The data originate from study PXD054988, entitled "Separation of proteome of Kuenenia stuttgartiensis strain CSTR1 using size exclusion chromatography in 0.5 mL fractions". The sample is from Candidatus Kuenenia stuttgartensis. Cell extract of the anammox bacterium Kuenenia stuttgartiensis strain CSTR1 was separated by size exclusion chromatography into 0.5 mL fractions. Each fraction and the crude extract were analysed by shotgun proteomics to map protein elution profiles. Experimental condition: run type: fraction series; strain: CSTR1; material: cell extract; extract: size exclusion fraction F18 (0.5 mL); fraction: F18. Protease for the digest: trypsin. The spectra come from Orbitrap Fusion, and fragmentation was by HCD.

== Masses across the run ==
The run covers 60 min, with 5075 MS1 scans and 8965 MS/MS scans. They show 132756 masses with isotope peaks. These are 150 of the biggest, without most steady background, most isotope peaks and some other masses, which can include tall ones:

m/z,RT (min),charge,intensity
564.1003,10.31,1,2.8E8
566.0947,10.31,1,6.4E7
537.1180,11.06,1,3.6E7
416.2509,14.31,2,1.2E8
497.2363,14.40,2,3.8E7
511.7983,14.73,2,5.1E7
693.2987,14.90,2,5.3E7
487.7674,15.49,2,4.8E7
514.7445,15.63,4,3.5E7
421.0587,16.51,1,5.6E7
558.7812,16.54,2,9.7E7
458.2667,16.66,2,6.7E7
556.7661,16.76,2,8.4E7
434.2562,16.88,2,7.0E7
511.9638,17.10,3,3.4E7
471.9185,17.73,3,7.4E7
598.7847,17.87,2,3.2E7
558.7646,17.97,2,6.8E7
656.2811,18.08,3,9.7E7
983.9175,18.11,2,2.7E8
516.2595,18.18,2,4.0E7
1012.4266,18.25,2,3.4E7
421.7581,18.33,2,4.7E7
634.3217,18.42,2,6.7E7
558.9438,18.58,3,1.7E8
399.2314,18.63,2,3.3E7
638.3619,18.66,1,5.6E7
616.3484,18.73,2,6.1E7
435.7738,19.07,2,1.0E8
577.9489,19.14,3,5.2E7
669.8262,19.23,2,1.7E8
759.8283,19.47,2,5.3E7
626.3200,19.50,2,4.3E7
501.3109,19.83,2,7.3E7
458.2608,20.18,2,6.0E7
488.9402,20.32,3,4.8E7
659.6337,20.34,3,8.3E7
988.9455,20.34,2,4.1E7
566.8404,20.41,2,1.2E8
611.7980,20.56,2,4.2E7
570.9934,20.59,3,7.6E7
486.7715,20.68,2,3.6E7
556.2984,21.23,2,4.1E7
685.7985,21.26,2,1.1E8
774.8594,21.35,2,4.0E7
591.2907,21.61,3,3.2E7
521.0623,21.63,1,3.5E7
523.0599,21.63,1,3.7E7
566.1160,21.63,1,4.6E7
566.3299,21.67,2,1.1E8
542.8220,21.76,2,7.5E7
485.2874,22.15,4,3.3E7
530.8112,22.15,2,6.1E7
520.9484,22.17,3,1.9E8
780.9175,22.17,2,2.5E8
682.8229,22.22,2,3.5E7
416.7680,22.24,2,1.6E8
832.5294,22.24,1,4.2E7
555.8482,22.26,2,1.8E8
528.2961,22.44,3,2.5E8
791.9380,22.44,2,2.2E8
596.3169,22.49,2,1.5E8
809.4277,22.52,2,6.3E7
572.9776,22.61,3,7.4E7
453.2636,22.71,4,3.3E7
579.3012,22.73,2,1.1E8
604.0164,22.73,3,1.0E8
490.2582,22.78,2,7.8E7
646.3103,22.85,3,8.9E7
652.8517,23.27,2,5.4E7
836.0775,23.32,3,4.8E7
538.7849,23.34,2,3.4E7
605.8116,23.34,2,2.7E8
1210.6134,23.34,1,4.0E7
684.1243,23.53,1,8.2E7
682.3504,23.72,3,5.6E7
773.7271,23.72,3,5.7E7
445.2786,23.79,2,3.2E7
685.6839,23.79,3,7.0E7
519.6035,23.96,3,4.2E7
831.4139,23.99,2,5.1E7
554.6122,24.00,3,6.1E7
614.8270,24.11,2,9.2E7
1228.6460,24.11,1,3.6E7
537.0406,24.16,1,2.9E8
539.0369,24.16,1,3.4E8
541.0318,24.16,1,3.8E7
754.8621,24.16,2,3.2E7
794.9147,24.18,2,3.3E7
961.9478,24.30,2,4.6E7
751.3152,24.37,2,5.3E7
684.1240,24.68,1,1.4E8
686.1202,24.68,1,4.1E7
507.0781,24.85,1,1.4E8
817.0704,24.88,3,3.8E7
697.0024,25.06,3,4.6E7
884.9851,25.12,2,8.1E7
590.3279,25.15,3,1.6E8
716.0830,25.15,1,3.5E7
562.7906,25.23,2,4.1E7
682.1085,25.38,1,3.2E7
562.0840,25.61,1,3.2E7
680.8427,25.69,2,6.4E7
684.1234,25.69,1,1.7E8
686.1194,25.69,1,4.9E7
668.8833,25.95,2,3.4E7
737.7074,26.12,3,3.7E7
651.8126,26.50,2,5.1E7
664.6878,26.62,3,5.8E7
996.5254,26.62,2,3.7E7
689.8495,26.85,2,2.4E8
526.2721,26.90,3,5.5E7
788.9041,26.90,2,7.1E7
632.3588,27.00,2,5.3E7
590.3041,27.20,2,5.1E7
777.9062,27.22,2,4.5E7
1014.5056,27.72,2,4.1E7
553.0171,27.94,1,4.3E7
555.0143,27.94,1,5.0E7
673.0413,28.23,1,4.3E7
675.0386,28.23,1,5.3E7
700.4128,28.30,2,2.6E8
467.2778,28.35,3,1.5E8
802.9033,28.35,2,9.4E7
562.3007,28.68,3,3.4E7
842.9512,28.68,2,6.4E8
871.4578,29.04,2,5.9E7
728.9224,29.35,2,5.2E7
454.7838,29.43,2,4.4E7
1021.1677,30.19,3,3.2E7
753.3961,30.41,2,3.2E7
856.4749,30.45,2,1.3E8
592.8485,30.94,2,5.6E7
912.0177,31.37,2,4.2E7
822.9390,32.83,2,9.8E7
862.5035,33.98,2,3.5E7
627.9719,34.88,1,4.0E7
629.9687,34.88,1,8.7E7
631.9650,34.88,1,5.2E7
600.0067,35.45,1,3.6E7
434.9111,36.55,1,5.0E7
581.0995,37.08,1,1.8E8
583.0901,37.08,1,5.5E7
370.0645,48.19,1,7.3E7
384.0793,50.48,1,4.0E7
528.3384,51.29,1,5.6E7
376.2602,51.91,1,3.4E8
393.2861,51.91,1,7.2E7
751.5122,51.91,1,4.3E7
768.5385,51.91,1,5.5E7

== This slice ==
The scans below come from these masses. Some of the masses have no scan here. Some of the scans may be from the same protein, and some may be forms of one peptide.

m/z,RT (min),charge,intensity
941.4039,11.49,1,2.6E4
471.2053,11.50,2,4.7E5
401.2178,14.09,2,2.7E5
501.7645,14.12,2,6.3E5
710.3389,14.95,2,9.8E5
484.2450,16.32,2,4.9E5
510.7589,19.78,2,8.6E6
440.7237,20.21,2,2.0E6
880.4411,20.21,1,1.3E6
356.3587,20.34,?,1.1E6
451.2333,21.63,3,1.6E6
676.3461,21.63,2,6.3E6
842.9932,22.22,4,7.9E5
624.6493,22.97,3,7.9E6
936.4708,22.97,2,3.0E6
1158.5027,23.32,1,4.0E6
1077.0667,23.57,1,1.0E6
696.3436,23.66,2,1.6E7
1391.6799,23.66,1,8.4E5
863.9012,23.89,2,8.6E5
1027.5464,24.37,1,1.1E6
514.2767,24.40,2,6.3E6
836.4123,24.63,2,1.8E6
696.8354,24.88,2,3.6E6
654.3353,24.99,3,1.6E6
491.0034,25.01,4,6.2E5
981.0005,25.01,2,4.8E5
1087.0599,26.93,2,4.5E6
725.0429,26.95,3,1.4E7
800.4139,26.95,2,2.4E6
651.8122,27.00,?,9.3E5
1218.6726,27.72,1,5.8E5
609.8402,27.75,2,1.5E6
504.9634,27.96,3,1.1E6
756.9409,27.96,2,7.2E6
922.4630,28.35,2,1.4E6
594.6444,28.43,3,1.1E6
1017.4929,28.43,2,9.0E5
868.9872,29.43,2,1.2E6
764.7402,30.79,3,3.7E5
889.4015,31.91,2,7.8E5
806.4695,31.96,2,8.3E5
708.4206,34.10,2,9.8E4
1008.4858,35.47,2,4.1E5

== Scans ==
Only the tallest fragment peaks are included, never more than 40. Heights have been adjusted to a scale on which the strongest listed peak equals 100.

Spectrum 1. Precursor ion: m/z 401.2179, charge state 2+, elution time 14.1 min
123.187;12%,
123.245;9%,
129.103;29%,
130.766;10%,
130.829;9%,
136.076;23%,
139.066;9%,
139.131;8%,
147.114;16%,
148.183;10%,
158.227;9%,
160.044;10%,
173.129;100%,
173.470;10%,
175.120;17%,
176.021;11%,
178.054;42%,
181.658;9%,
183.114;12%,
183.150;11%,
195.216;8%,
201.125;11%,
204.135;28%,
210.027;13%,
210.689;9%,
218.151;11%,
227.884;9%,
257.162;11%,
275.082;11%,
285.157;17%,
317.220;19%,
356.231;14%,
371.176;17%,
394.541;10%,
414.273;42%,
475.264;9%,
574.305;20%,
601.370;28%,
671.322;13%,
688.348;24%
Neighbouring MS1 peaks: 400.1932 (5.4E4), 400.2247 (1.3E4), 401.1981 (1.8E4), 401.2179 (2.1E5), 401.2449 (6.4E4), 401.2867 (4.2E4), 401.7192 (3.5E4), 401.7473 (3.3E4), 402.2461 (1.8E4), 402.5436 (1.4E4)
Best candidate: INC(+57.02)PIGK, 0.99
From: Acetolactate synthase small subunit (ilvN, A0A2C9CJE4, Kuenenia stuttgartiensis)
Explained peaks:
y1-H2O: 129.103
y1: 147.114
y2: 204.135
y3: 317.220
int(C(+57.02)PI): 371.176
y4: 414.273
y5: 574.305
y6-NH3: 671.322
y6: 688.348

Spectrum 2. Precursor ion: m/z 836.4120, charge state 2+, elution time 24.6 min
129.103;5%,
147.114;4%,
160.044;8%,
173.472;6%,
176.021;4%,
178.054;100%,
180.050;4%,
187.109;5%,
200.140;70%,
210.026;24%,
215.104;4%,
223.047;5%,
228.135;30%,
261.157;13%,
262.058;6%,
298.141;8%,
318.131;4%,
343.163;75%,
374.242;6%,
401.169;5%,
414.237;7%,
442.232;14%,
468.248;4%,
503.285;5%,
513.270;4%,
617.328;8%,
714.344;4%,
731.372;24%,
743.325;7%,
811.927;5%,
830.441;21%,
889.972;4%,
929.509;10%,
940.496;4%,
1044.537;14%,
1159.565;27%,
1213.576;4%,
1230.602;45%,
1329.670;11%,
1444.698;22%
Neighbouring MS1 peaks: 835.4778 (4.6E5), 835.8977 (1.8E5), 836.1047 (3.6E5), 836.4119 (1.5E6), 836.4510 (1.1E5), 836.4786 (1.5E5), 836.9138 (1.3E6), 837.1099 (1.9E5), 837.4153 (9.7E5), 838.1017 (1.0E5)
Best candidate: (+57.02)-GLDVADDVVNNEINK, 0.70 / anything else, 0.30
From: PpiC domain-containing protein (kuste3099, Q1Q1H0, Kuenenia stuttgartiensis), if the peptide is right
Explained peaks:
y1-H2O: 129.103
y1: 147.114
int(DV-CO): 187.109
a2: 200.140
int(DV): 215.104
b2: 228.135
y2: 261.157
b3: 343.163
y3: 374.242
int(DVAD): 401.169
a4: 414.237
b4: 442.232
y4: 503.285
b5: 513.270
y5: 617.328
y6-NH3: 714.344
y6: 731.372
b7: 743.325
y7: 830.441
y8: 929.509
y9: 1044.537
y10: 1159.565
y11-NH3: 1213.576
y11: 1230.602
y12: 1329.670
y13: 1444.698

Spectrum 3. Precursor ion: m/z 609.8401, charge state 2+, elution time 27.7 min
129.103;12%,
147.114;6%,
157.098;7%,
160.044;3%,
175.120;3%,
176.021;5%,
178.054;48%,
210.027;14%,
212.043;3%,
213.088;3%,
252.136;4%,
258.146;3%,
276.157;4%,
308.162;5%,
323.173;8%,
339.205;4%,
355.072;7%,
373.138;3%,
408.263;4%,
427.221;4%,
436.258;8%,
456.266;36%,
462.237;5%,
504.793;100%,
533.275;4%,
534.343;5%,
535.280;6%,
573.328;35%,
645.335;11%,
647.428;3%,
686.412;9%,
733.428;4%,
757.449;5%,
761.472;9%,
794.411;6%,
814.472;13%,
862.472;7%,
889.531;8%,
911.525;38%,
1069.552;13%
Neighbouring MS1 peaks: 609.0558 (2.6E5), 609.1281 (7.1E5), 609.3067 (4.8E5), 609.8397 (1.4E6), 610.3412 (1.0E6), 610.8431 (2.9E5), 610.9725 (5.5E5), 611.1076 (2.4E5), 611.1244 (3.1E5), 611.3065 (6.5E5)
Best candidate: (-17.03)-QVPPGAIPSLEK, 0.99
From: PpiC domain-containing protein (kuste3099, Q1Q1H0, Kuenenia stuttgartiensis)
Explained peaks:
y1-H2O: 129.103
y1: 147.114
int(PPG): 252.136
y2-H2O: 258.146
y2: 276.157
b3: 308.162
int(PPGA): 323.173
int(PGAI): 339.205
int(PSLE): 427.221
int(PPGAI): 436.258
y9++: 456.266
b5: 462.237
y10++: 504.793
b6: 533.275
y5: 573.328
y6: 686.412
y7: 757.449
y8: 814.472
y9: 911.525

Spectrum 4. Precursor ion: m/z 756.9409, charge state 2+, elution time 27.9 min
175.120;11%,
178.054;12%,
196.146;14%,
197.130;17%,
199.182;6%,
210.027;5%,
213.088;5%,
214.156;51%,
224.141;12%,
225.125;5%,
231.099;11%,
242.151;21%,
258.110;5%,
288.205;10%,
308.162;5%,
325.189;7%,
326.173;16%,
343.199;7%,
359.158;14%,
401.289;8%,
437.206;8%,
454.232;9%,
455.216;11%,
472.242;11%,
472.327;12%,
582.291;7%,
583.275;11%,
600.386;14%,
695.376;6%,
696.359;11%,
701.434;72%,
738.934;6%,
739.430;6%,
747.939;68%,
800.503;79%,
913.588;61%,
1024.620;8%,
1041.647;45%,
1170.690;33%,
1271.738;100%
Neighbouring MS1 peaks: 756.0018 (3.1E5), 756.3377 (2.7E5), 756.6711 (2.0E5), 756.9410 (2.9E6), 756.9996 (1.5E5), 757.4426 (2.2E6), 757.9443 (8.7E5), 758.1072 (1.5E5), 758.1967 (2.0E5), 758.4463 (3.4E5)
Best candidate: QITEQLVTQAILR, 0.99
From: PpiC domain-containing protein (kuste3099, Q1Q1H0, Kuenenia stuttgartiensis)
Explained peaks:
y1: 175.120
int(TE-H2O): 213.088
a2: 214.156
b2-H2O: 224.141
b2-NH3: 225.125
int(TE): 231.099
b2: 242.151
int(EQ): 258.110
y2: 288.205
b3-H2O: 325.189
b3-NH3: 326.173
b3: 343.199
int(TEQ): 359.158
y3: 401.289
b4-H2O: 454.232
b4-NH3: 455.216
b4: 472.242
y4: 472.327
b5-H2O: 582.291
b5-NH3: 583.275
y5: 600.386
b6-H2O: 695.376
b6-NH3: 696.359
y6: 701.434
prec-H2O++: 747.939
y7: 800.503
y8: 913.588
y9-NH3: 1024.620
y9: 1041.647
y10: 1170.690
y11: 1271.738

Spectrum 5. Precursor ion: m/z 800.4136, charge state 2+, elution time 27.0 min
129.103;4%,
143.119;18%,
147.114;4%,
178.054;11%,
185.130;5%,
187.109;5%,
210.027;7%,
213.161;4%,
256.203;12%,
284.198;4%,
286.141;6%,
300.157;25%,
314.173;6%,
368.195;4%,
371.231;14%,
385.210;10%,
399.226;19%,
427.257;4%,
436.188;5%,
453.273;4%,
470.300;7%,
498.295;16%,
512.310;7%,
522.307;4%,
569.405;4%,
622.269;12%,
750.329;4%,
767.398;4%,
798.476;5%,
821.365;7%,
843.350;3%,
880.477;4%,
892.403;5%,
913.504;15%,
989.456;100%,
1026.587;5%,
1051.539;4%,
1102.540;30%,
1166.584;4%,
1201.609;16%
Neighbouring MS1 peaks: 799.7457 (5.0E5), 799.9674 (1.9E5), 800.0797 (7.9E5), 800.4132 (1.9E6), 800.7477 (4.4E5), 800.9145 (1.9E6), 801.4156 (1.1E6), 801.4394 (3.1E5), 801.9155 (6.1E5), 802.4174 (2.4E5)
Best candidate: LADVVLPAAQWC(+57.02)EK, 0.99
From: Similar to FeS molybdopterin oxidoreductase proteins (napA, Q1PVH1, Kuenenia stuttgartiensis)
Explained peaks:
y1-H2O: 129.103
y1: 147.114
b2: 185.130
int(VL): 213.161
int(ADV): 286.141
b3: 300.157
int(DVV): 314.173
int(PAAQ): 368.195
a4: 371.231
int(ADVV): 385.210
b4: 399.226
int(DVVL): 427.257
y3: 436.188
a5: 470.300
b5: 498.295
y4: 622.269
y5: 750.329
y6: 821.365
y7: 892.403
y8: 989.456
y9: 1102.540
y10: 1201.609

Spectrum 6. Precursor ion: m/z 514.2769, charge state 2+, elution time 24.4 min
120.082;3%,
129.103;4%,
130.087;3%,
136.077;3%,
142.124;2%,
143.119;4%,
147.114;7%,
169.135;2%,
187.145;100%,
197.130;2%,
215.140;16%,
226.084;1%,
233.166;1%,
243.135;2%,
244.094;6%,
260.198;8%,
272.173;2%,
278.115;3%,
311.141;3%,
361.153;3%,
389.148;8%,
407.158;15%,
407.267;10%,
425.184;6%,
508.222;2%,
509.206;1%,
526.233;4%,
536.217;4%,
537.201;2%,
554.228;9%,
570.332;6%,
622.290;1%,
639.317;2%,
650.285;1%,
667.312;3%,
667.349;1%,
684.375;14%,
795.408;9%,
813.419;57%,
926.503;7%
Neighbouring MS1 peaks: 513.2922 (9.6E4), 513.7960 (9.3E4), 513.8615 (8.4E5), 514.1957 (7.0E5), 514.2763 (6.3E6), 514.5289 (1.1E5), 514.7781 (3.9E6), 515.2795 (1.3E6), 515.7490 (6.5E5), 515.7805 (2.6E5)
Best candidate: TLENYFIK, 0.99
From: PpiC domain-containing protein (kuste3099, Q1Q1H0, Kuenenia stuttgartiensis)
Explained peaks:
imm F: 120.082
y1-H2O: 129.103
y1-NH3: 130.087
imm Y: 136.077
y1: 147.114
a2: 187.145
b2-H2O: 197.130
b2: 215.140
int(EN-H2O): 226.084
int(LE): 243.135
int(EN): 244.094
y2: 260.198
int(NY): 278.115
int(YF): 311.141
int(ENY-H2O): 389.148
int(ENY): 407.158
y3: 407.267
int(NYF): 425.184
int(ENYF): 554.228
y4: 570.332
y5-NH3: 667.349
y5: 684.375
y6-H2O: 795.408
y6: 813.419
y7: 926.503

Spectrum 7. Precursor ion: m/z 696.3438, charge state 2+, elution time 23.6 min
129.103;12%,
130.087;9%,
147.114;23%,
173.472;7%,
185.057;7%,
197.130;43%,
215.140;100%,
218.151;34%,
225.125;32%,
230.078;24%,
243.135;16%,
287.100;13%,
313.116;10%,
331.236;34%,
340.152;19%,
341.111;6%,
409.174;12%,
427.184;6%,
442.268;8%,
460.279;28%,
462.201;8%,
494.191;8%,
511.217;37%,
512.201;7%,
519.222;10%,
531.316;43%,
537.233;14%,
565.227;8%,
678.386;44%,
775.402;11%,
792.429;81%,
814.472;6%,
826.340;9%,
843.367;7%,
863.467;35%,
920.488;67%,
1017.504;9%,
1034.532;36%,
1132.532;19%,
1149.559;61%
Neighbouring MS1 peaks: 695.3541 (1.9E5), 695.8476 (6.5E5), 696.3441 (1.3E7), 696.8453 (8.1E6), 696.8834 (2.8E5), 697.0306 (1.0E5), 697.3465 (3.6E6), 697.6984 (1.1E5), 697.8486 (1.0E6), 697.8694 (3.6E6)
Best candidate: ELDNGANFAELAK, 0.99
From: PpiC domain-containing protein (kuste3099, Q1Q1H0, Kuenenia stuttgartiensis)
Explained peaks:
y1-H2O: 129.103
y1-NH3: 130.087
y1: 147.114
a2: 215.140
y2: 218.151
b2-H2O: 225.125
int(DN): 230.078
b2: 243.135
int(DNG): 287.100
y3: 331.236
b3-H2O: 340.152
y4-H2O: 442.268
y4: 460.279
int(NFAE): 462.201
b5-H2O: 511.217
b5-NH3: 512.201
y5: 531.316
y6: 678.386
y7-NH3: 775.402
y7: 792.429
b8-H2O: 843.367
y8: 863.467
y9: 920.488
y10-NH3: 1017.504
y10: 1034.532
y11-NH3: 1132.532
y11: 1149.559

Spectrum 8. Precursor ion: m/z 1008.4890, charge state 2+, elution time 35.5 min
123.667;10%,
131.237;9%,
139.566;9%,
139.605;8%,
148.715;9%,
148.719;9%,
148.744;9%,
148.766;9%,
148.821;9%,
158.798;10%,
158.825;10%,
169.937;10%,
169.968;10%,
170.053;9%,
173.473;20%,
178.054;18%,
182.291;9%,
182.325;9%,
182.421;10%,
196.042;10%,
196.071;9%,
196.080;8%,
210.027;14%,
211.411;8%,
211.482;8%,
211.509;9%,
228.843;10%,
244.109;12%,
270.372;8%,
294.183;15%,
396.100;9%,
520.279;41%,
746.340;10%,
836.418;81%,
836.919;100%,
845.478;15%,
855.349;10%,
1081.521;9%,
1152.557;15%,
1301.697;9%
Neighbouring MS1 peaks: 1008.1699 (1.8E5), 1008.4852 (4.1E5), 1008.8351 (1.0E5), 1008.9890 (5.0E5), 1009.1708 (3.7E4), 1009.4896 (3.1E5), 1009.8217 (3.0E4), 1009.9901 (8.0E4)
Best candidate: unidentified

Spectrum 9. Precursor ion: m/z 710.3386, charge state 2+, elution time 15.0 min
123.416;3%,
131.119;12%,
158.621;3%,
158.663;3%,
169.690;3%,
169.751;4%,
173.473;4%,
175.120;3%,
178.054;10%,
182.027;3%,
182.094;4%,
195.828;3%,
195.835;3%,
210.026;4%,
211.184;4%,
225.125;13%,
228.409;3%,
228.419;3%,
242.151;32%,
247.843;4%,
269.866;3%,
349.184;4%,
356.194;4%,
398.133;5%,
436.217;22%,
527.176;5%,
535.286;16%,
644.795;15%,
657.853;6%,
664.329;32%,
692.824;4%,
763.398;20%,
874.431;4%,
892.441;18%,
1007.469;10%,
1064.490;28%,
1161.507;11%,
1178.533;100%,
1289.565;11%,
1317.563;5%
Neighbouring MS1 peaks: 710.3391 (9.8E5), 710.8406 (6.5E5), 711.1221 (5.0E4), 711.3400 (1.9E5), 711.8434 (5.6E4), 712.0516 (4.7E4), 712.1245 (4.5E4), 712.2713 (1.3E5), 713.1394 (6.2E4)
Best candidate: IQNGDEVEVSSSR, 0.99
From: Similar to FeS molybdopterin oxidoreductase proteins (napA, Q1PVH1, Kuenenia stuttgartiensis)
Explained peaks:
y1: 175.120
b2-NH3: 225.125
b2: 242.151
y3: 349.184
b3: 356.194
y4: 436.217
y5: 535.286
y12-H2O++: 644.795
y6: 664.329
y7: 763.398
y8-H2O: 874.431
y8: 892.441
y9: 1007.469
y10: 1064.490
y11-NH3: 1161.507
y11: 1178.533
y12-NH3: 1289.565

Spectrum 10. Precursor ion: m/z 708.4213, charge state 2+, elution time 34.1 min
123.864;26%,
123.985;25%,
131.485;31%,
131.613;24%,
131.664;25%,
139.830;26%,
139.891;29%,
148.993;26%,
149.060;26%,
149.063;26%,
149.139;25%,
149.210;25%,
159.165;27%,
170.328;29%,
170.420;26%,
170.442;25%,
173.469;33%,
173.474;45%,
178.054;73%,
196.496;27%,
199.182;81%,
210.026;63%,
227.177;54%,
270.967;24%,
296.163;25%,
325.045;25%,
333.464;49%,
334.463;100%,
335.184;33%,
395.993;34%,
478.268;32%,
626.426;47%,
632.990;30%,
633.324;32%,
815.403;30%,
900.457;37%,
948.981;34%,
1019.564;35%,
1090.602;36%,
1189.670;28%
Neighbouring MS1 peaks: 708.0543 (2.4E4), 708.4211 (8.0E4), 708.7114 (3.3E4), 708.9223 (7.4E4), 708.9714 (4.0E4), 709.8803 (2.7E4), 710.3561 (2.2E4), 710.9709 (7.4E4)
Best candidate: unidentified

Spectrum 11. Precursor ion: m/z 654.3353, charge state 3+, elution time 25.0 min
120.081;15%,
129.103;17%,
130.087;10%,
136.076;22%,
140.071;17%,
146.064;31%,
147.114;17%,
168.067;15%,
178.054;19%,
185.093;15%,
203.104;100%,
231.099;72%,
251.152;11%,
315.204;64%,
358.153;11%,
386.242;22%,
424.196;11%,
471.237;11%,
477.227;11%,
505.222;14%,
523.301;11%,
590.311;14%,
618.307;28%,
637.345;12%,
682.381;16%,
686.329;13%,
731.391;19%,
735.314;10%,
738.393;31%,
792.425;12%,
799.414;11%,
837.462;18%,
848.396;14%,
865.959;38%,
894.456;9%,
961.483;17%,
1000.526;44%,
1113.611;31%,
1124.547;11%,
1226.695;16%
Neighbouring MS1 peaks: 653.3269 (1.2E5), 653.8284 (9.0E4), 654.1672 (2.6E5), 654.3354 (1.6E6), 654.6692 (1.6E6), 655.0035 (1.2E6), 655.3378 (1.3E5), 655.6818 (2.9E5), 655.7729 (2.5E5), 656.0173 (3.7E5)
Best candidate: TEFGYHLIYVTNHAPAK, 0.99
From: PpiC domain-containing protein (kuste3099, Q1Q1H0, Kuenenia stuttgartiensis)
Explained peaks:
imm F: 120.081
y1-H2O: 129.103
y1-NH3: 130.087
imm Y: 136.076
y1: 147.114
a2: 203.104
b2: 231.099
int(HL): 251.152
y3: 315.204
int(GYH): 358.153
y4: 386.242
int(TNHA): 424.196
int(GYHL): 471.237
int(FGYH): 505.222
y5: 523.301
y6: 637.345
y12++: 682.381
b6: 735.314
y7: 738.393
y14++: 792.425
y8: 837.462
b7: 848.396
y15++: 865.959
b8: 961.483
y9: 1000.526
y10: 1113.611
b9: 1124.547
y11: 1226.695

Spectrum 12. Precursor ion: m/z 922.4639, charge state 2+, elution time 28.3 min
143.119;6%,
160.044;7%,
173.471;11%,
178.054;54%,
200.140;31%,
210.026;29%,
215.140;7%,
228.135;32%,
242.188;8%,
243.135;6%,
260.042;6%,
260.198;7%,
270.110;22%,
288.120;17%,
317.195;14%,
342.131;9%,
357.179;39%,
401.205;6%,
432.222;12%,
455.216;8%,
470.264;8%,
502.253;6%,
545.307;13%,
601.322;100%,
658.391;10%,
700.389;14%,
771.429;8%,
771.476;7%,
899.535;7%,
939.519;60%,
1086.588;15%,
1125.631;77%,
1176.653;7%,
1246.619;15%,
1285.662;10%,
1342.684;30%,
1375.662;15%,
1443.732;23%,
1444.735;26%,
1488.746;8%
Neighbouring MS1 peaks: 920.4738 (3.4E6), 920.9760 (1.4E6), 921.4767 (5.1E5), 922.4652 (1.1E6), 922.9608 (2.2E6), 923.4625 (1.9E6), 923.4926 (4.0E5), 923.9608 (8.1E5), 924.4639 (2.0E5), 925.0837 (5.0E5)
Best candidate: ASEITGC(+57.02)PEQLIIDAAR, 0.99
From: Similar to FeS molybdopterin oxidoreductase proteins (napA, Q1PVH1, Kuenenia stuttgartiensis)
Explained peaks:
b3-H2O: 270.110
b3: 288.120
y3: 317.195
b4: 401.205
y4: 432.222
b5: 502.253
y5: 545.307
y6: 658.391
y7: 771.476
y8: 899.535
y10: 1125.631
y11: 1285.662
y12: 1342.684
y13: 1443.732
y13 isotope: 1444.735

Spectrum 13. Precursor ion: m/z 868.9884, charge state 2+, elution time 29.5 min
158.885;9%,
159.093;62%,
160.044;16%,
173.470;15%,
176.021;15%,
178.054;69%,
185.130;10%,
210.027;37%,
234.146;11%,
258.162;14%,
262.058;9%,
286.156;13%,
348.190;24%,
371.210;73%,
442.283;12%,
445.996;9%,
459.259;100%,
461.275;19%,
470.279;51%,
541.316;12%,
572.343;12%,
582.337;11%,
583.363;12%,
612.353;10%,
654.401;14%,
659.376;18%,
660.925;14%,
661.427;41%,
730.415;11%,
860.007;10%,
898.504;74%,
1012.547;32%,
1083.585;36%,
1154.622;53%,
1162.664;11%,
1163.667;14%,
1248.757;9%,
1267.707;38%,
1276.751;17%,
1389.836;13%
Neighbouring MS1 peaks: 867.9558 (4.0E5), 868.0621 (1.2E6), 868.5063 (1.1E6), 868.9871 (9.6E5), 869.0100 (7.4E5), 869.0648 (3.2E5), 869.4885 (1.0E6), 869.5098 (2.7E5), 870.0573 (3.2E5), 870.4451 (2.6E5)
Best candidate: ALWVIAANPAASLPNTK, 0.99
From: Similar to FeS molybdopterin oxidoreductase proteins (napA, Q1PVH1, Kuenenia stuttgartiensis)
Explained peaks:
imm W: 159.093
b2: 185.130
int(WV-CO): 258.162
int(WV): 286.156
b3: 371.210
a4: 442.283
y4: 459.259
b4: 470.279
y5: 572.343
b5: 583.363
b6: 654.401
y6: 659.376
y7: 730.415
y9: 898.504
y10: 1012.547
y11: 1083.585
y12: 1154.622
y13: 1267.707

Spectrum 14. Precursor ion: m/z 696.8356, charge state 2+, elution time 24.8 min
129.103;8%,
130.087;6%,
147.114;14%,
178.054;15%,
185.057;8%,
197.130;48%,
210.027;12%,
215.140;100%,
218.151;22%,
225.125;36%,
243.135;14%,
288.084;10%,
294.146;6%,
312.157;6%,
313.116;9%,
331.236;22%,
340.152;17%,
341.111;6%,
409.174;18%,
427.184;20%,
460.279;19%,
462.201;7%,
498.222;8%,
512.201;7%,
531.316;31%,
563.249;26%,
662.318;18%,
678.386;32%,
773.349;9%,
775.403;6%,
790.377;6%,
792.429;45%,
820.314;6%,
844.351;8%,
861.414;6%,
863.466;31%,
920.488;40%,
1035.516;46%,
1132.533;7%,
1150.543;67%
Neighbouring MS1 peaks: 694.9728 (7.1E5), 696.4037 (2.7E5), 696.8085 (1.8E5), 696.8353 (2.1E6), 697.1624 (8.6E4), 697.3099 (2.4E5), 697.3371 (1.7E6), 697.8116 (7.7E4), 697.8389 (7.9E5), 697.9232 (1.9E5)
Relative to scan 7, the neutral mass is about 0.98 Da heavier. Recurring here: that scan's y2, y3, y4, y5, y6, y7, y8 and y9. Moved by the same mass: scan 7's y10 to 1035.516, y11 to 1150.543.
Best candidate: ELDN(+0.98)GANFAELAK, 0.99
From: PpiC domain-containing protein (kuste3099, Q1Q1H0, Kuenenia stuttgartiensis)
Explained peaks:
y1-H2O: 129.103
y1-NH3: 130.087
y1: 147.114
a2: 215.140
y2: 218.151
b2-H2O: 225.125
b2: 243.135
int(DN(+0.98)G): 288.084
y3: 331.236
b3-H2O: 340.152
y4: 460.279
int(NFAE): 462.201
b5-H2O: 512.201
y5: 531.316
y6: 678.386
y7-NH3: 775.403
y7: 792.429
b8-H2O: 844.351
y8: 863.466
y9: 920.488
y10: 1035.516
y11-H2O: 1132.533
y11: 1150.543

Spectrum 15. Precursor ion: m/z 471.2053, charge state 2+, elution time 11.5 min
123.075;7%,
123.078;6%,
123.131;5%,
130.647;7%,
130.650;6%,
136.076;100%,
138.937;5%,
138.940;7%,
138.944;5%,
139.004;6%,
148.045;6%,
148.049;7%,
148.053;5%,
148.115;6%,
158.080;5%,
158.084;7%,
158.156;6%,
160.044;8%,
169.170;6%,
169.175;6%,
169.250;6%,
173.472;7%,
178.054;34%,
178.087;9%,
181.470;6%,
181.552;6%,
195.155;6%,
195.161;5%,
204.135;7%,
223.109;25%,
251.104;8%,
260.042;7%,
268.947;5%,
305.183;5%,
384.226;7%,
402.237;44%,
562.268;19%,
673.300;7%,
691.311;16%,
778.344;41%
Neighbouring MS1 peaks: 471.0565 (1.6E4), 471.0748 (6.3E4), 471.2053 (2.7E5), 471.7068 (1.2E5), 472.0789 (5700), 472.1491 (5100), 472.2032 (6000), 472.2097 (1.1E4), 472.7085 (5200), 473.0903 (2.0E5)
Best candidate: YSEC(+57.02)PTGK, 0.99
From: PpiC domain-containing protein (kuste3099, Q1Q1H0, Kuenenia stuttgartiensis)
Explained peaks:
imm Y: 136.076
y2: 204.135
a2: 223.109
b2: 251.104
y3: 305.183
y4-H2O: 384.226
y4: 402.237
y5: 562.268
y6-H2O: 673.300
y6: 691.311
y7: 778.344

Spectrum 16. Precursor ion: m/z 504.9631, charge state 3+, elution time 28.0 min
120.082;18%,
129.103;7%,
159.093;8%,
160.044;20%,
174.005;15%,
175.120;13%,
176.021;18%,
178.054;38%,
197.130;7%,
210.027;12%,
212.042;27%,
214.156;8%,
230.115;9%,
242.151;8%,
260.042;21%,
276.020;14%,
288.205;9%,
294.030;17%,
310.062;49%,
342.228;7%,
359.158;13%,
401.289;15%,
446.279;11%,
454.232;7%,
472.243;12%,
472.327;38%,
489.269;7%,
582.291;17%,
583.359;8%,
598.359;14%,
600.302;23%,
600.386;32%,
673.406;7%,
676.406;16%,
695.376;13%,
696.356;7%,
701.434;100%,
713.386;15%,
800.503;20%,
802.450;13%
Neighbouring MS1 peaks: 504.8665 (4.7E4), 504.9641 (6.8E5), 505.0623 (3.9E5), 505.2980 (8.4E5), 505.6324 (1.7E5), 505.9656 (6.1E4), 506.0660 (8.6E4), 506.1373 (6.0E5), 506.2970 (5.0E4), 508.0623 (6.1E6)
The same neutral mass as scan 4, at another charge and at about the same time. The peaks in common include that scan's b4, y1, y2, y3, y4, y5, y6 and y7.
Best candidate: QITEQLVTQAILR, 0.99
From: PpiC domain-containing protein (kuste3099, Q1Q1H0, Kuenenia stuttgartiensis)
Explained peaks:
y1: 175.120
a2: 214.156
int(TQ): 230.115
b2: 242.151
y2: 288.205
int(TEQ): 359.158
y3: 401.289
b4-H2O: 454.232
b4: 472.243
y4: 472.327
b5-H2O: 582.291
y5-NH3: 583.359
b5: 600.302
y5: 600.386
b6-H2O: 695.376
b6-NH3: 696.356
y6: 701.434
b6: 713.386
y7: 800.503

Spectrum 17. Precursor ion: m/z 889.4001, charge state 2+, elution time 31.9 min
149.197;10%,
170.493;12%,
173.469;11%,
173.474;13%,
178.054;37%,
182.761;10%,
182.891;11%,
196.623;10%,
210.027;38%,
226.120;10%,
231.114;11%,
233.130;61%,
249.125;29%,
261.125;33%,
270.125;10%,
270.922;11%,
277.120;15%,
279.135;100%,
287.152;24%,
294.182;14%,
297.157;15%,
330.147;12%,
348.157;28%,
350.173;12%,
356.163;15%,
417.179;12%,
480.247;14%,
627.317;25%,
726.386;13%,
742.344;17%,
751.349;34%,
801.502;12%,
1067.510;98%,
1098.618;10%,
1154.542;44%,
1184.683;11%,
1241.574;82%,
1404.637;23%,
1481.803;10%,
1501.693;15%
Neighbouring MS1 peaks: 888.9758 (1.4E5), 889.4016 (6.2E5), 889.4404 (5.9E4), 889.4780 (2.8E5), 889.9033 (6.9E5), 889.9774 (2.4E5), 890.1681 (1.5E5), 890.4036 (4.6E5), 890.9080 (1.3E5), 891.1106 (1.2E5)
Best candidate: EFPYSSPEDVFGEFK, 0.99
From: Similar to FeS molybdopterin oxidoreductase proteins (napA, Q1PVH1, Kuenenia stuttgartiensis)
Explained peaks:
int(PY-CO): 233.130
a2: 249.125
int(PY): 261.125
b2: 277.120
y2: 294.182
int(PYS-H2O): 330.147
int(PYS): 348.157
b3-H2O: 356.163
y4: 480.247
y5: 627.317
y6: 726.386
y13-H2O++: 742.344
y13++: 751.349
y9: 1067.510
y10: 1154.542
y11: 1241.574
y12: 1404.637
y13: 1501.693

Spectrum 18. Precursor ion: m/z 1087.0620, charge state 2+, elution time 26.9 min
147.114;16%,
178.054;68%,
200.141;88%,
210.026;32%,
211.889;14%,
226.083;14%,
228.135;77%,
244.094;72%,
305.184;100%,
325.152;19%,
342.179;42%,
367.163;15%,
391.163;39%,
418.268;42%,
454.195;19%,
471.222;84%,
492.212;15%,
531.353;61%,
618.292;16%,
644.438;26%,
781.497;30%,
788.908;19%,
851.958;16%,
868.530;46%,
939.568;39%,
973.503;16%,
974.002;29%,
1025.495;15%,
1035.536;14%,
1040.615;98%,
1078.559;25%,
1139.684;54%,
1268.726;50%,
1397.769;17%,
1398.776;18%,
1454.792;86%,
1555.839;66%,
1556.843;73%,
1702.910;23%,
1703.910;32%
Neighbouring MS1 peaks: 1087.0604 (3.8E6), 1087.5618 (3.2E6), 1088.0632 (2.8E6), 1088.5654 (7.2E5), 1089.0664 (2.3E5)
Best candidate: NINEFTGEEVTASHILIGTK, 0.99
From: PpiC domain-containing protein (kuste3099, Q1Q1H0, Kuenenia stuttgartiensis)
Explained peaks:
y1: 147.114
a2: 200.141
int(NE-H2O): 226.083
b2: 228.135
int(NE): 244.094
y3: 305.184
b3-NH3: 325.152
b3: 342.179
int(NEF): 391.163
y4: 418.268
b4-NH3: 454.195
b4: 471.222
int(NEFT): 492.212
y5: 531.353
b5: 618.292
y6: 644.438
y7: 781.497
y16++: 851.958
y8: 868.530
y9: 939.568
y18++: 973.503
y18++ isotope: 974.002
y10: 1040.615
prec-NH3++: 1078.559
y11: 1139.684
y12: 1268.726
y13: 1397.769
y13 isotope: 1398.776
y14: 1454.792
y15: 1555.839
y15 isotope: 1556.843
y16: 1702.910
y16 isotope: 1703.910

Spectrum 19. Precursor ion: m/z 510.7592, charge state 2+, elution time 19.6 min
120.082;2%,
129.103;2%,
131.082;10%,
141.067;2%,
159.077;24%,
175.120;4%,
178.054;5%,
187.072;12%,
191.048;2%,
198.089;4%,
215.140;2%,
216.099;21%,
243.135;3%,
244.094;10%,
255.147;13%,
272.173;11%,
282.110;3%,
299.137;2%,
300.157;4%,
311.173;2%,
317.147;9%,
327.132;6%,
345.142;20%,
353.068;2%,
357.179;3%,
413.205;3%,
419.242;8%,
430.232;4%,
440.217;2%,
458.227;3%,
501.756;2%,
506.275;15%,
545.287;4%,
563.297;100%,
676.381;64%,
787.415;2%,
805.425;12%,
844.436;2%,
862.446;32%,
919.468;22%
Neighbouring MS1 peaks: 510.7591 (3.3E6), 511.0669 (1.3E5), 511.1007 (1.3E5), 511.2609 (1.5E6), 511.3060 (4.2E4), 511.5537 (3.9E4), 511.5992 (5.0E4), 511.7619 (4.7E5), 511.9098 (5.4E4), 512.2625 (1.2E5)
Best candidate: TGGELGSFPR, 0.99
From: PpiC domain-containing protein (kuste3099, Q1Q1H0, Kuenenia stuttgartiensis)
Explained peaks:
imm F: 120.082
a2: 131.082
b2-H2O: 141.067
b2: 159.077
y1: 175.120
int(GE): 187.072
b3-H2O: 198.089
int(EL-CO): 215.140
b3: 216.099
int(EL): 243.135
int(GGE): 244.094
y2-NH3: 255.147
y2: 272.173
int(GEL): 300.157
a4: 317.147
b4-H2O: 327.132
b4: 345.142
int(GGEL): 357.179
y3: 419.242
a5: 430.232
b5-H2O: 440.217
b5: 458.227
prec-H2O++: 501.756
y4: 506.275
y5-H2O: 545.287
y5: 563.297
y6: 676.381
y7-H2O: 787.415
y7: 805.425
y8-H2O: 844.436
y8: 862.446
y9: 919.468

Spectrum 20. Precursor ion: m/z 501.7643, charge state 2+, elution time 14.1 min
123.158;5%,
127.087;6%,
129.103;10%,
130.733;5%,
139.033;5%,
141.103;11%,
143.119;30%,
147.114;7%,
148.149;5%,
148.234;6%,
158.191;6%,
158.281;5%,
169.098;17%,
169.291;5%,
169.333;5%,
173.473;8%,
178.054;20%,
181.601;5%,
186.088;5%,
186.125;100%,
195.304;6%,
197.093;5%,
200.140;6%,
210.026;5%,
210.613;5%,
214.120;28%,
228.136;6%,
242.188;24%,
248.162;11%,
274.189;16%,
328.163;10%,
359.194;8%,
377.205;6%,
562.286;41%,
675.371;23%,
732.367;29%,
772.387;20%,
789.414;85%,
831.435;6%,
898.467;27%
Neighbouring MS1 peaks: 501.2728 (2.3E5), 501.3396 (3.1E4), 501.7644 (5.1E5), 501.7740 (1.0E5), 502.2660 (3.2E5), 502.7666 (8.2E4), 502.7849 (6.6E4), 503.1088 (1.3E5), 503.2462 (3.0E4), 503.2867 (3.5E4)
Best candidate: NVNLGQETK, 0.99
From: PpiC domain-containing protein (kuste3099, Q1Q1H0, Kuenenia stuttgartiensis)
Explained peaks:
y1-H2O: 129.103
y1: 147.114
int(GQ): 186.088
a2: 186.125
b2-NH3: 197.093
int(NL-CO): 200.140
b2: 214.120
int(NL): 228.136
y2: 248.162
b3: 328.163
y3-H2O: 359.194
y3: 377.205
y5: 562.286
y6: 675.371
y7-NH3: 772.387
y7: 789.414

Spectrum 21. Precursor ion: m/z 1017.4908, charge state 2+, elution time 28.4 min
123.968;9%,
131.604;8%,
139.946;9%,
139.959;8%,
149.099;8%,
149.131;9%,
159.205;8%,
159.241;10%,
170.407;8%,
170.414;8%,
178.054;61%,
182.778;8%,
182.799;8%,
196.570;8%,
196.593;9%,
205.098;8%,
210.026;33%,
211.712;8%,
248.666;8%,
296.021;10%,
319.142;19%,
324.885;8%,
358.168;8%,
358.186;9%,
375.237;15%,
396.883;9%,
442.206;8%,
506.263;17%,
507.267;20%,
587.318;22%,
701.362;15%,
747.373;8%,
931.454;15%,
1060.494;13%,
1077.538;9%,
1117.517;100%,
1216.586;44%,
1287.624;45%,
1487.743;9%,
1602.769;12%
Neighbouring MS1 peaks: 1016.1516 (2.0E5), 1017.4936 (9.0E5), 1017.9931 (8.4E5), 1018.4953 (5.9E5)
Best candidate: GFNIDSLAVGETENPDLSR, 0.99
From: Acetolactate synthase small subunit (ilvN, A0A2C9CJE4, Kuenenia stuttgartiensis)
Explained peaks:
b2: 205.098
b3: 319.142
y3: 375.237
y5: 587.318
y6: 701.362
b7: 747.373
y8: 931.454
y9: 1060.494
y10: 1117.517
y11: 1216.586
y12: 1287.624
y14: 1487.743
y15: 1602.769

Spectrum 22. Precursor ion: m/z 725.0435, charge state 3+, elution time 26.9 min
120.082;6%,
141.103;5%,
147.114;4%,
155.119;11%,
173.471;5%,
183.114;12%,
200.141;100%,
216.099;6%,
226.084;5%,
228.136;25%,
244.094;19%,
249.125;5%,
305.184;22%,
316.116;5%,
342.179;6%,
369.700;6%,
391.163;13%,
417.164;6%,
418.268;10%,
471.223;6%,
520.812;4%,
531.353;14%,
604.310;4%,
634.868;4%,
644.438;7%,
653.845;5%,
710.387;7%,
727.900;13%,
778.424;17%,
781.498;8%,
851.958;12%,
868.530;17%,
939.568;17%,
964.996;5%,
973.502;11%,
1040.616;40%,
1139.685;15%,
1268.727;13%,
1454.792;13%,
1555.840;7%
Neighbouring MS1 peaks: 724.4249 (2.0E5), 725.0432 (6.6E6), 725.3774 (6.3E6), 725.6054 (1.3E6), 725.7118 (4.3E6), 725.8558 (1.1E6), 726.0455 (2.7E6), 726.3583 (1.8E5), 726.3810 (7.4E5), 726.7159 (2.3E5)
Same neutral mass as scan 18, at another charge and at about the same time. Shared peaks include scan 18's y9, y10, y11, y12, y14, y15, y16++ and y18++.
Best candidate: NINEFTGEEVTASHILIGTK, 0.99
From: PpiC domain-containing protein (kuste3099, Q1Q1H0, Kuenenia stuttgartiensis)
Explained peaks:
imm F: 120.082
y1: 147.114
a2: 200.141
int(NE-CO): 216.099
int(NE-H2O): 226.084
b2: 228.136
int(NE): 244.094
int(FT): 249.125
y3: 305.184
int(GEE): 316.116
b3: 342.179
int(NEF): 391.163
int(TGEE): 417.164
y4: 418.268
b4: 471.223
y10++: 520.812
y5: 531.353
y12++: 634.868
y6: 644.438
y14++: 727.900
y15++: 778.424
y7: 781.498
y16++: 851.958
y8: 868.530
y9: 939.568
y18-NH3++: 964.996
y18++: 973.502
y10: 1040.616
y11: 1139.685
y12: 1268.727
y14: 1454.792
y15: 1555.840

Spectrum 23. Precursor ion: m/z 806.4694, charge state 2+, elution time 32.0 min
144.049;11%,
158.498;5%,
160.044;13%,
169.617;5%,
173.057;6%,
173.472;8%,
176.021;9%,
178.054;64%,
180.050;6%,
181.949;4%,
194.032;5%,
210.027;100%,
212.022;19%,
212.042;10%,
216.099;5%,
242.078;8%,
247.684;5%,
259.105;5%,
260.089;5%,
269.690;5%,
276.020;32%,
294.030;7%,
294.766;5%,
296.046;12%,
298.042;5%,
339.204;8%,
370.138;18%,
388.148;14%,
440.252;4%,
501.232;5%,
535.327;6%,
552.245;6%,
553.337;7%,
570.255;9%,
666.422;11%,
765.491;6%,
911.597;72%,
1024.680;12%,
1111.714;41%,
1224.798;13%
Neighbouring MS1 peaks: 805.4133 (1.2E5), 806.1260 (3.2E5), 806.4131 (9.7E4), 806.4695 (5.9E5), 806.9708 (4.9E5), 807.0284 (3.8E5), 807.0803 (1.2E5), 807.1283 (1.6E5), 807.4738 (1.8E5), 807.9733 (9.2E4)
Best candidate: DGSQISIPLQTILVK, 0.90
From: Uncharacterized protein (KsCSTR_03350, Q1PXX6, Kuenenia stuttgartiensis)
Explained peaks:
b2: 173.057
b3-H2O: 242.078
b3: 260.089
int(PLQ): 339.204
b4-H2O: 370.138
b4: 388.148
int(PLQT): 440.252
b5: 501.232
int(PLQTI): 553.337
b6-H2O: 570.255
int(PLQTIL): 666.422
y8: 911.597
y9: 1024.680
y10: 1111.714
y11: 1224.798

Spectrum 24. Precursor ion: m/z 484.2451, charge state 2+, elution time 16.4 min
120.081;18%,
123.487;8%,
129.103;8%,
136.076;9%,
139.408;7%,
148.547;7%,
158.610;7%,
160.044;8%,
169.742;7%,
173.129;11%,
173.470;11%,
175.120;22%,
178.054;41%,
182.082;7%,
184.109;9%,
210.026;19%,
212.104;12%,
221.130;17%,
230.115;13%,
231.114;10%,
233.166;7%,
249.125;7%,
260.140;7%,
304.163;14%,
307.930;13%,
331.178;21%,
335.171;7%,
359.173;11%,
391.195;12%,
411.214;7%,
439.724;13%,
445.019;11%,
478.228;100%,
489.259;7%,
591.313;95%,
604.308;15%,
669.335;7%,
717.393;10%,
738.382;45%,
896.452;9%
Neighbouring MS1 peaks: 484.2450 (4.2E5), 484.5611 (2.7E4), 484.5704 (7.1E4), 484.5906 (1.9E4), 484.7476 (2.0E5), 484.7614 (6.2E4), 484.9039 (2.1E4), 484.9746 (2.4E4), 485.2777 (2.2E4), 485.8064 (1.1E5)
Best candidate: AGTFISSER, 0.99
From: Similar to FeS molybdopterin oxidoreductase proteins (napA, Q1PVH1, Kuenenia stuttgartiensis)
Explained peaks:
imm F: 120.081
y1: 175.120
b3-H2O: 212.104
int(TF-CO): 221.130
b3: 230.115
int(TF-H2O): 231.114
int(TF): 249.125
y2: 304.163
b4-H2O: 359.173
y3: 391.195
y7-H2O++: 411.214
y8-H2O++: 439.724
y4: 478.228
y5: 591.313
y6: 738.382
y8: 896.452

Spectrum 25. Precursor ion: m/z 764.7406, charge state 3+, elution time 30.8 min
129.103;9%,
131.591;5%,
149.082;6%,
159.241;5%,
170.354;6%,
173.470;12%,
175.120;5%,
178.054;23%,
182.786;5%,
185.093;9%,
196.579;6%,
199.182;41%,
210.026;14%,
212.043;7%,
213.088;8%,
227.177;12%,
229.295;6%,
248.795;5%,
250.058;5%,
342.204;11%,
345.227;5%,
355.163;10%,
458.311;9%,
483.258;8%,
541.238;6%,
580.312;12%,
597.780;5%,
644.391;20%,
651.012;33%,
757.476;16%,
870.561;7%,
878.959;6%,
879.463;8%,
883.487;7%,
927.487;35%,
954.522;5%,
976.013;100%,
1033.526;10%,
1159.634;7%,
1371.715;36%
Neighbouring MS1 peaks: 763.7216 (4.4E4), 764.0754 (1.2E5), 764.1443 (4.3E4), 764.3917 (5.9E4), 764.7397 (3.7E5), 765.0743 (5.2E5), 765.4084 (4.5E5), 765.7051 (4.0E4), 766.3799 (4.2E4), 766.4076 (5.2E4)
Best candidate: IIDPPGEAKPDC(+57.02)EILWLVAR, 0.99
From: Similar to FeS molybdopterin oxidoreductase proteins (napA, Q1PVH1, Kuenenia stuttgartiensis)
Explained peaks:
y1: 175.120
int(DP-CO): 185.093
a2: 199.182
int(DP): 213.088
b2: 227.177
b3: 342.204
y3: 345.227
int(PGEA): 355.163
y4: 458.311
int(PGEAK): 483.258
int(PPGEAK): 580.312
y5: 644.391
y17+++: 651.012
y6: 757.476
y7: 870.561
y15++: 878.959
y15++ isotope: 879.463
y16++: 927.487
y17++: 976.013
y18++: 1033.526
y9: 1159.634
y11: 1371.715

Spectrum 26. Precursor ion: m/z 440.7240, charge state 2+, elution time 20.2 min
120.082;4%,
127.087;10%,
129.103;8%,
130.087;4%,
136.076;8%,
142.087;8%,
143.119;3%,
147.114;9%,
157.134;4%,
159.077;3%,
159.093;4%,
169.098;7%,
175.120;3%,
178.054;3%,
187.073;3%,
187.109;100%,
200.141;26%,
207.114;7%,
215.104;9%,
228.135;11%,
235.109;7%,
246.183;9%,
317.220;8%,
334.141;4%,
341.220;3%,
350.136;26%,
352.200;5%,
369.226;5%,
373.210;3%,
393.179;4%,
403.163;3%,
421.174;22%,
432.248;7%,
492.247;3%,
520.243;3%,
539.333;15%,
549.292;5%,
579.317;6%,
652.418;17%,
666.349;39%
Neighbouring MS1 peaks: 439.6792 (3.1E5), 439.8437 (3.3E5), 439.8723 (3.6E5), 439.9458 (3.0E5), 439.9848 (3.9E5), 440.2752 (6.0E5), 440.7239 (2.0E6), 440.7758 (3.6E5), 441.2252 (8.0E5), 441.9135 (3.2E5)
Best candidate: DVSFDAVK, 0.99
From: PpiC domain-containing protein (kuste3099, Q1Q1H0, Kuenenia stuttgartiensis)
Explained peaks:
imm F: 120.082
y1-H2O: 129.103
y1-NH3: 130.087
y1: 147.114
int(DA-CO): 159.077
int(DA): 187.073
a2: 187.109
int(SF-CO): 207.114
b2: 215.104
int(SF): 235.109
y2: 246.183
y3: 317.220
int(FDA): 334.141
int(SFD): 350.136
int(SFDA): 421.174
y4: 432.248
y5: 579.317
y6: 666.349

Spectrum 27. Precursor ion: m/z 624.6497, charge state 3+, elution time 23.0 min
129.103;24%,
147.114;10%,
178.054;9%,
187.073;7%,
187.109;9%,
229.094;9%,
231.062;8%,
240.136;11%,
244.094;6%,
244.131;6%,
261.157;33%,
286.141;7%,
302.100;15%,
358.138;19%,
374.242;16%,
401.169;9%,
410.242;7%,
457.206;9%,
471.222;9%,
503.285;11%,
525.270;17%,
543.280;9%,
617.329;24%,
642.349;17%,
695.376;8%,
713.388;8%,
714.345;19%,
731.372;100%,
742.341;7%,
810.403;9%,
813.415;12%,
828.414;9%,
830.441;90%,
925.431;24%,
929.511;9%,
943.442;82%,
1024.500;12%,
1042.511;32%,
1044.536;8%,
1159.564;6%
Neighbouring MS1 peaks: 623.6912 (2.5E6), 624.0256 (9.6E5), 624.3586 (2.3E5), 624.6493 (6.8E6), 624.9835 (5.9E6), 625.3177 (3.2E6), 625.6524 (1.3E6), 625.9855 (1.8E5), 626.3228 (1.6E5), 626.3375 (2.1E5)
Best candidate: EKGLDVADDVVNNEINK, 0.99
From: PpiC domain-containing protein (kuste3099, Q1Q1H0, Kuenenia stuttgartiensis)
Explained peaks:
y1-H2O: 129.103
y1: 147.114
int(AD): 187.073
int(NN): 229.094
int(DD): 231.062
b2-H2O: 240.136
int(NE): 244.094
y2-NH3: 244.131
y2: 261.157
int(GLD): 286.141
int(ADD): 302.100
int(NNE): 358.138
y3: 374.242
int(DVAD): 401.169
b4-H2O: 410.242
int(VNNE): 457.206
int(NNEI): 471.222
y4: 503.285
b5-H2O: 525.270
b5: 543.280
y5: 617.329
b6: 642.349
b7-H2O: 695.376
b7: 713.388
y6-NH3: 714.345
y6: 731.372
b8-H2O: 810.403
y7-NH3: 813.415
b8: 828.414
y7: 830.441
b9-H2O: 925.431
y8: 929.511
b9: 943.442
b10-H2O: 1024.500
b10: 1042.511
y9: 1044.536
y10: 1159.564

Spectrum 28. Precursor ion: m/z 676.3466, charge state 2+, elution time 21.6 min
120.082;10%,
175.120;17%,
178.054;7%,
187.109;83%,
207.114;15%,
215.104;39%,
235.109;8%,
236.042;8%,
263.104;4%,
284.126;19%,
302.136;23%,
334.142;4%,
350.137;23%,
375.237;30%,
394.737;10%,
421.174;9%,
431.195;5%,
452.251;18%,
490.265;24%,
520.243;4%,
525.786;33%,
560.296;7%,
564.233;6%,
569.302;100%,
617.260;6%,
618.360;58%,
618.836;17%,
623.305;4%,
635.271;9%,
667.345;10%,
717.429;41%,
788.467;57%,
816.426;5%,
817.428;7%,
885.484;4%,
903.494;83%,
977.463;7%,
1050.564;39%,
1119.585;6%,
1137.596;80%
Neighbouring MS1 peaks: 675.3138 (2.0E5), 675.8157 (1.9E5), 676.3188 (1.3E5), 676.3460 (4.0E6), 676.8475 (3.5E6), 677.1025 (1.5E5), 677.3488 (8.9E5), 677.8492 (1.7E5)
Against scan 26, the neutral mass is about 471.25 Da heavier. Shared peaks include scan 26's b2. Shifted by that mass: that scan's y1 to 618.360 (y5 here), y2 to 717.429 (y6 here), y3 to 788.467 (y7 here), y4 to 903.494 (y8 here), y5 to 1050.564 (y9 here).
Best candidate: DVSFDAVKDTVR, 0.99
From: PpiC domain-containing protein (kuste3099, Q1Q1H0, Kuenenia stuttgartiensis)
Explained peaks:
imm F: 120.082
y1: 175.120
a2: 187.109
int(SF-CO): 207.114
b2: 215.104
int(SF): 235.109
int(FD): 263.104
b3-H2O: 284.126
b3: 302.136
int(FDA): 334.142
int(SFD): 350.137
y3: 375.237
y7++: 394.737
int(SFDA): 421.174
b4-H2O: 431.195
y8++: 452.251
y4: 490.265
y9++: 525.786
y10-H2O++: 560.296
b5: 564.233
y10++: 569.302
b6-H2O: 617.260
y5: 618.360
y11++: 618.836
b6: 635.271
prec-H2O++: 667.345
y6: 717.429
y7: 788.467
y8-H2O: 885.484
y8: 903.494
b9: 977.463
y9: 1050.564
y10-H2O: 1119.585
y10: 1137.596

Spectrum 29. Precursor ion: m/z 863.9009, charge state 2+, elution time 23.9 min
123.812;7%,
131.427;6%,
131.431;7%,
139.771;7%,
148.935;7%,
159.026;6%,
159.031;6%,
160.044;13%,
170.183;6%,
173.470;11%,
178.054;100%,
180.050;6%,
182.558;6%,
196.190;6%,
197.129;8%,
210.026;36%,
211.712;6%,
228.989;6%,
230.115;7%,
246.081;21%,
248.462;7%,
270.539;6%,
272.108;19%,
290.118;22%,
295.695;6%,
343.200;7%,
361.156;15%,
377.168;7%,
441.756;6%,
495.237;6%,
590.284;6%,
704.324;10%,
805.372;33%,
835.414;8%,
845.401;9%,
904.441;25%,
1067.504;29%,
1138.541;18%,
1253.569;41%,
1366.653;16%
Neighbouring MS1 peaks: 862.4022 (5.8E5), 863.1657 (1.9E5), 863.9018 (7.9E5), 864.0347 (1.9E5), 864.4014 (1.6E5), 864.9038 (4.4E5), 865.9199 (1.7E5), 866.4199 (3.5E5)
Best candidate: MSAALDAYVTNNVDDK, 0.99
From: PpiC domain-containing protein (kuste3099, Q1Q1H0, Kuenenia stuttgartiensis)
Explained peaks:
int(SAA): 230.115
b3-H2O: 272.108
b3: 290.118
int(SAAL): 343.200
b4: 361.156
y3: 377.168
y5: 590.284
y6: 704.324
y7: 805.372
y8: 904.441
y9: 1067.504
y10: 1138.541
y11: 1253.569
y12: 1366.653

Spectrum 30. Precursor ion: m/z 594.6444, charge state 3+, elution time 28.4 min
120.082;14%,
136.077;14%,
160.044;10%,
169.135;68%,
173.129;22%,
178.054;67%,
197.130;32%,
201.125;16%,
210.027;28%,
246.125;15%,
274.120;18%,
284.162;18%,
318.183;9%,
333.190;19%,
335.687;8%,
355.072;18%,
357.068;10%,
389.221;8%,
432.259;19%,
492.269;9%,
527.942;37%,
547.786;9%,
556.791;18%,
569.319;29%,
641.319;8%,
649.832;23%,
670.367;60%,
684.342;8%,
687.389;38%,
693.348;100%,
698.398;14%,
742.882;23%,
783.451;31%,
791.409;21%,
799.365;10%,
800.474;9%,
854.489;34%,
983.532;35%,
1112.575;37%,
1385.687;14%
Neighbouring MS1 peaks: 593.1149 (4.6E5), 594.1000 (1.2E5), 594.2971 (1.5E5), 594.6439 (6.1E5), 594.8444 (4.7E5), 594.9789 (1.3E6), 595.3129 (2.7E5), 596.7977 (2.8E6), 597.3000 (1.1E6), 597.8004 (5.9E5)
Best candidate: LSPVSWEEAITHVASR, 0.99
From: Similar to FeS molybdopterin oxidoreductase proteins (napA, Q1PVH1, Kuenenia stuttgartiensis)
Explained peaks:
int(PV-CO): 169.135
a2: 173.129
int(PV): 197.130
b2: 201.125
int(SW-CO): 246.125
int(SW): 274.120
int(SPV): 284.162
y3: 333.190
y6++: 335.687
y4: 432.259
y9++: 492.269
y14+++: 527.942
y10-H2O++: 547.786
y10++: 556.791
y5: 569.319
y11-NH3++: 641.319
y11++: 649.832
y12-H2O++: 684.342
y12++: 693.348
y13++: 742.882
y7: 783.451
y14++: 791.409
y8: 854.489
y9: 983.532
b10: 1112.575
y12: 1385.687

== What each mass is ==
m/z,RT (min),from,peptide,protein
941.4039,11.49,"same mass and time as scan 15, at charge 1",YSEC(+57.02)PTGK,PpiC domain-containing protein (Q1Q1H0)
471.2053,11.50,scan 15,YSEC(+57.02)PTGK,PpiC domain-containing protein (Q1Q1H0)
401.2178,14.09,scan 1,INC(+57.02)PIGK,ilvN
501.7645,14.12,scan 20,NVNLGQETK,PpiC domain-containing protein (Q1Q1H0)
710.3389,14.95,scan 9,IQNGDEVEVSSSR,napA
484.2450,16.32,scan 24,AGTFISSER,napA
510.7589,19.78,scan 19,TGGELGSFPR,PpiC domain-containing protein (Q1Q1H0)
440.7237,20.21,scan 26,DVSFDAVK,PpiC domain-containing protein (Q1Q1H0)
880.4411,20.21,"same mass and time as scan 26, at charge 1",DVSFDAVK,PpiC domain-containing protein (Q1Q1H0)
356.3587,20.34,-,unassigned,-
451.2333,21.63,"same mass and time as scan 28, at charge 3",DVSFDAVKDTVR,PpiC domain-containing protein (Q1Q1H0)
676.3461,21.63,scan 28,DVSFDAVKDTVR,PpiC domain-containing protein (Q1Q1H0)
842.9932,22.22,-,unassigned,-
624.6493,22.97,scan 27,EKGLDVADDVVNNEINK,PpiC domain-containing protein (Q1Q1H0)
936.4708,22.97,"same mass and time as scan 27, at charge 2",EKGLDVADDVVNNEINK,PpiC domain-containing protein (Q1Q1H0)
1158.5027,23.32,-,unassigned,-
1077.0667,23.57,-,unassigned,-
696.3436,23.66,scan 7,ELDNGANFAELAK,PpiC domain-containing protein (Q1Q1H0)
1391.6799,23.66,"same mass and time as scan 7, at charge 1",ELDNGANFAELAK,PpiC domain-containing protein (Q1Q1H0)
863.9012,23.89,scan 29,MSAALDAYVTNNVDDK,PpiC domain-containing protein (Q1Q1H0)
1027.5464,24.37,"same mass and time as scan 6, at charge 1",TLENYFIK,PpiC domain-containing protein (Q1Q1H0)
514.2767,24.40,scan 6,TLENYFIK,PpiC domain-containing protein (Q1Q1H0)
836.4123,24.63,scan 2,(+57.02)-GLDVADDVVNNEINK (uncertain),"PpiC domain-containing protein (Q1Q1H0), if the peptide is right"
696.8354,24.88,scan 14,ELDN(+0.98)GANFAELAK,PpiC domain-containing protein (Q1Q1H0)
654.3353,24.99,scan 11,TEFGYHLIYVTNHAPAK,PpiC domain-containing protein (Q1Q1H0)
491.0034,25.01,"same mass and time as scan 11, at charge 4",TEFGYHLIYVTNHAPAK,PpiC domain-containing protein (Q1Q1H0)
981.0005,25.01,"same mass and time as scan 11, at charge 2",TEFGYHLIYVTNHAPAK,PpiC domain-containing protein (Q1Q1H0)
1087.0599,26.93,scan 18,NINEFTGEEVTASHILIGTK,PpiC domain-containing protein (Q1Q1H0)
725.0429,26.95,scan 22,NINEFTGEEVTASHILIGTK,PpiC domain-containing protein (Q1Q1H0)
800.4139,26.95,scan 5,LADVVLPAAQWC(+57.02)EK,napA
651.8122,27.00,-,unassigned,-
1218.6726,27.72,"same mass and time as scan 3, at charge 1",(-17.03)-QVPPGAIPSLEK,PpiC domain-containing protein (Q1Q1H0)
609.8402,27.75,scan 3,(-17.03)-QVPPGAIPSLEK,PpiC domain-containing protein (Q1Q1H0)
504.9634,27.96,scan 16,QITEQLVTQAILR,PpiC domain-containing protein (Q1Q1H0)
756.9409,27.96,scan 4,QITEQLVTQAILR,PpiC domain-containing protein (Q1Q1H0)
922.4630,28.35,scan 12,ASEITGC(+57.02)PEQLIIDAAR,napA
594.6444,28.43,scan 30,LSPVSWEEAITHVASR,napA
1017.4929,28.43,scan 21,GFNIDSLAVGETENPDLSR,ilvN
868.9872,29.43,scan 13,ALWVIAANPAASLPNTK,napA
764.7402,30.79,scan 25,IIDPPGEAKPDC(+57.02)EILWLVAR,napA
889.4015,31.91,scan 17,EFPYSSPEDVFGEFK,napA
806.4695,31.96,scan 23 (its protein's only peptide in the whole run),DGSQISIPLQTILVK,Uncharacterized protein (Q1PXX6) (rests on one peptide)
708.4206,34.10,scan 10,unassigned,-
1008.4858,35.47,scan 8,unassigned,-

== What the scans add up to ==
- Scans 1 and 21: 2 peptides of Acetolactate synthase small subunit (ilvN, A0A2C9CJE4, Kuenenia stuttgartiensis). These scans cover residues 46-64 and 110-116 of its 178 residues.
- Scans 3, 4, 6, 7, 11, 14, 15, 16, 18, 19, 20, 22, 26, 27, 28 and 29: 13 peptides of PpiC domain-containing protein (kuste3099, Q1Q1H0, Kuenenia stuttgartiensis). These scans cover residues 110-118, 168-192, 197-213, 249-292, 313-325, 327-344 and 370-398 of its 424 residues. Scan 2 may belong here too.
- Scans 5, 9, 12, 13, 17, 24, 25 and 30: 8 peptides of Similar to FeS molybdopterin oxidoreductase proteins (napA, Q1PVH1, Kuenenia stuttgartiensis). These scans cover residues 85-100, 277-293, 409-425, 451-473, 481-500, 507-521 and 637-649 of its 715 residues.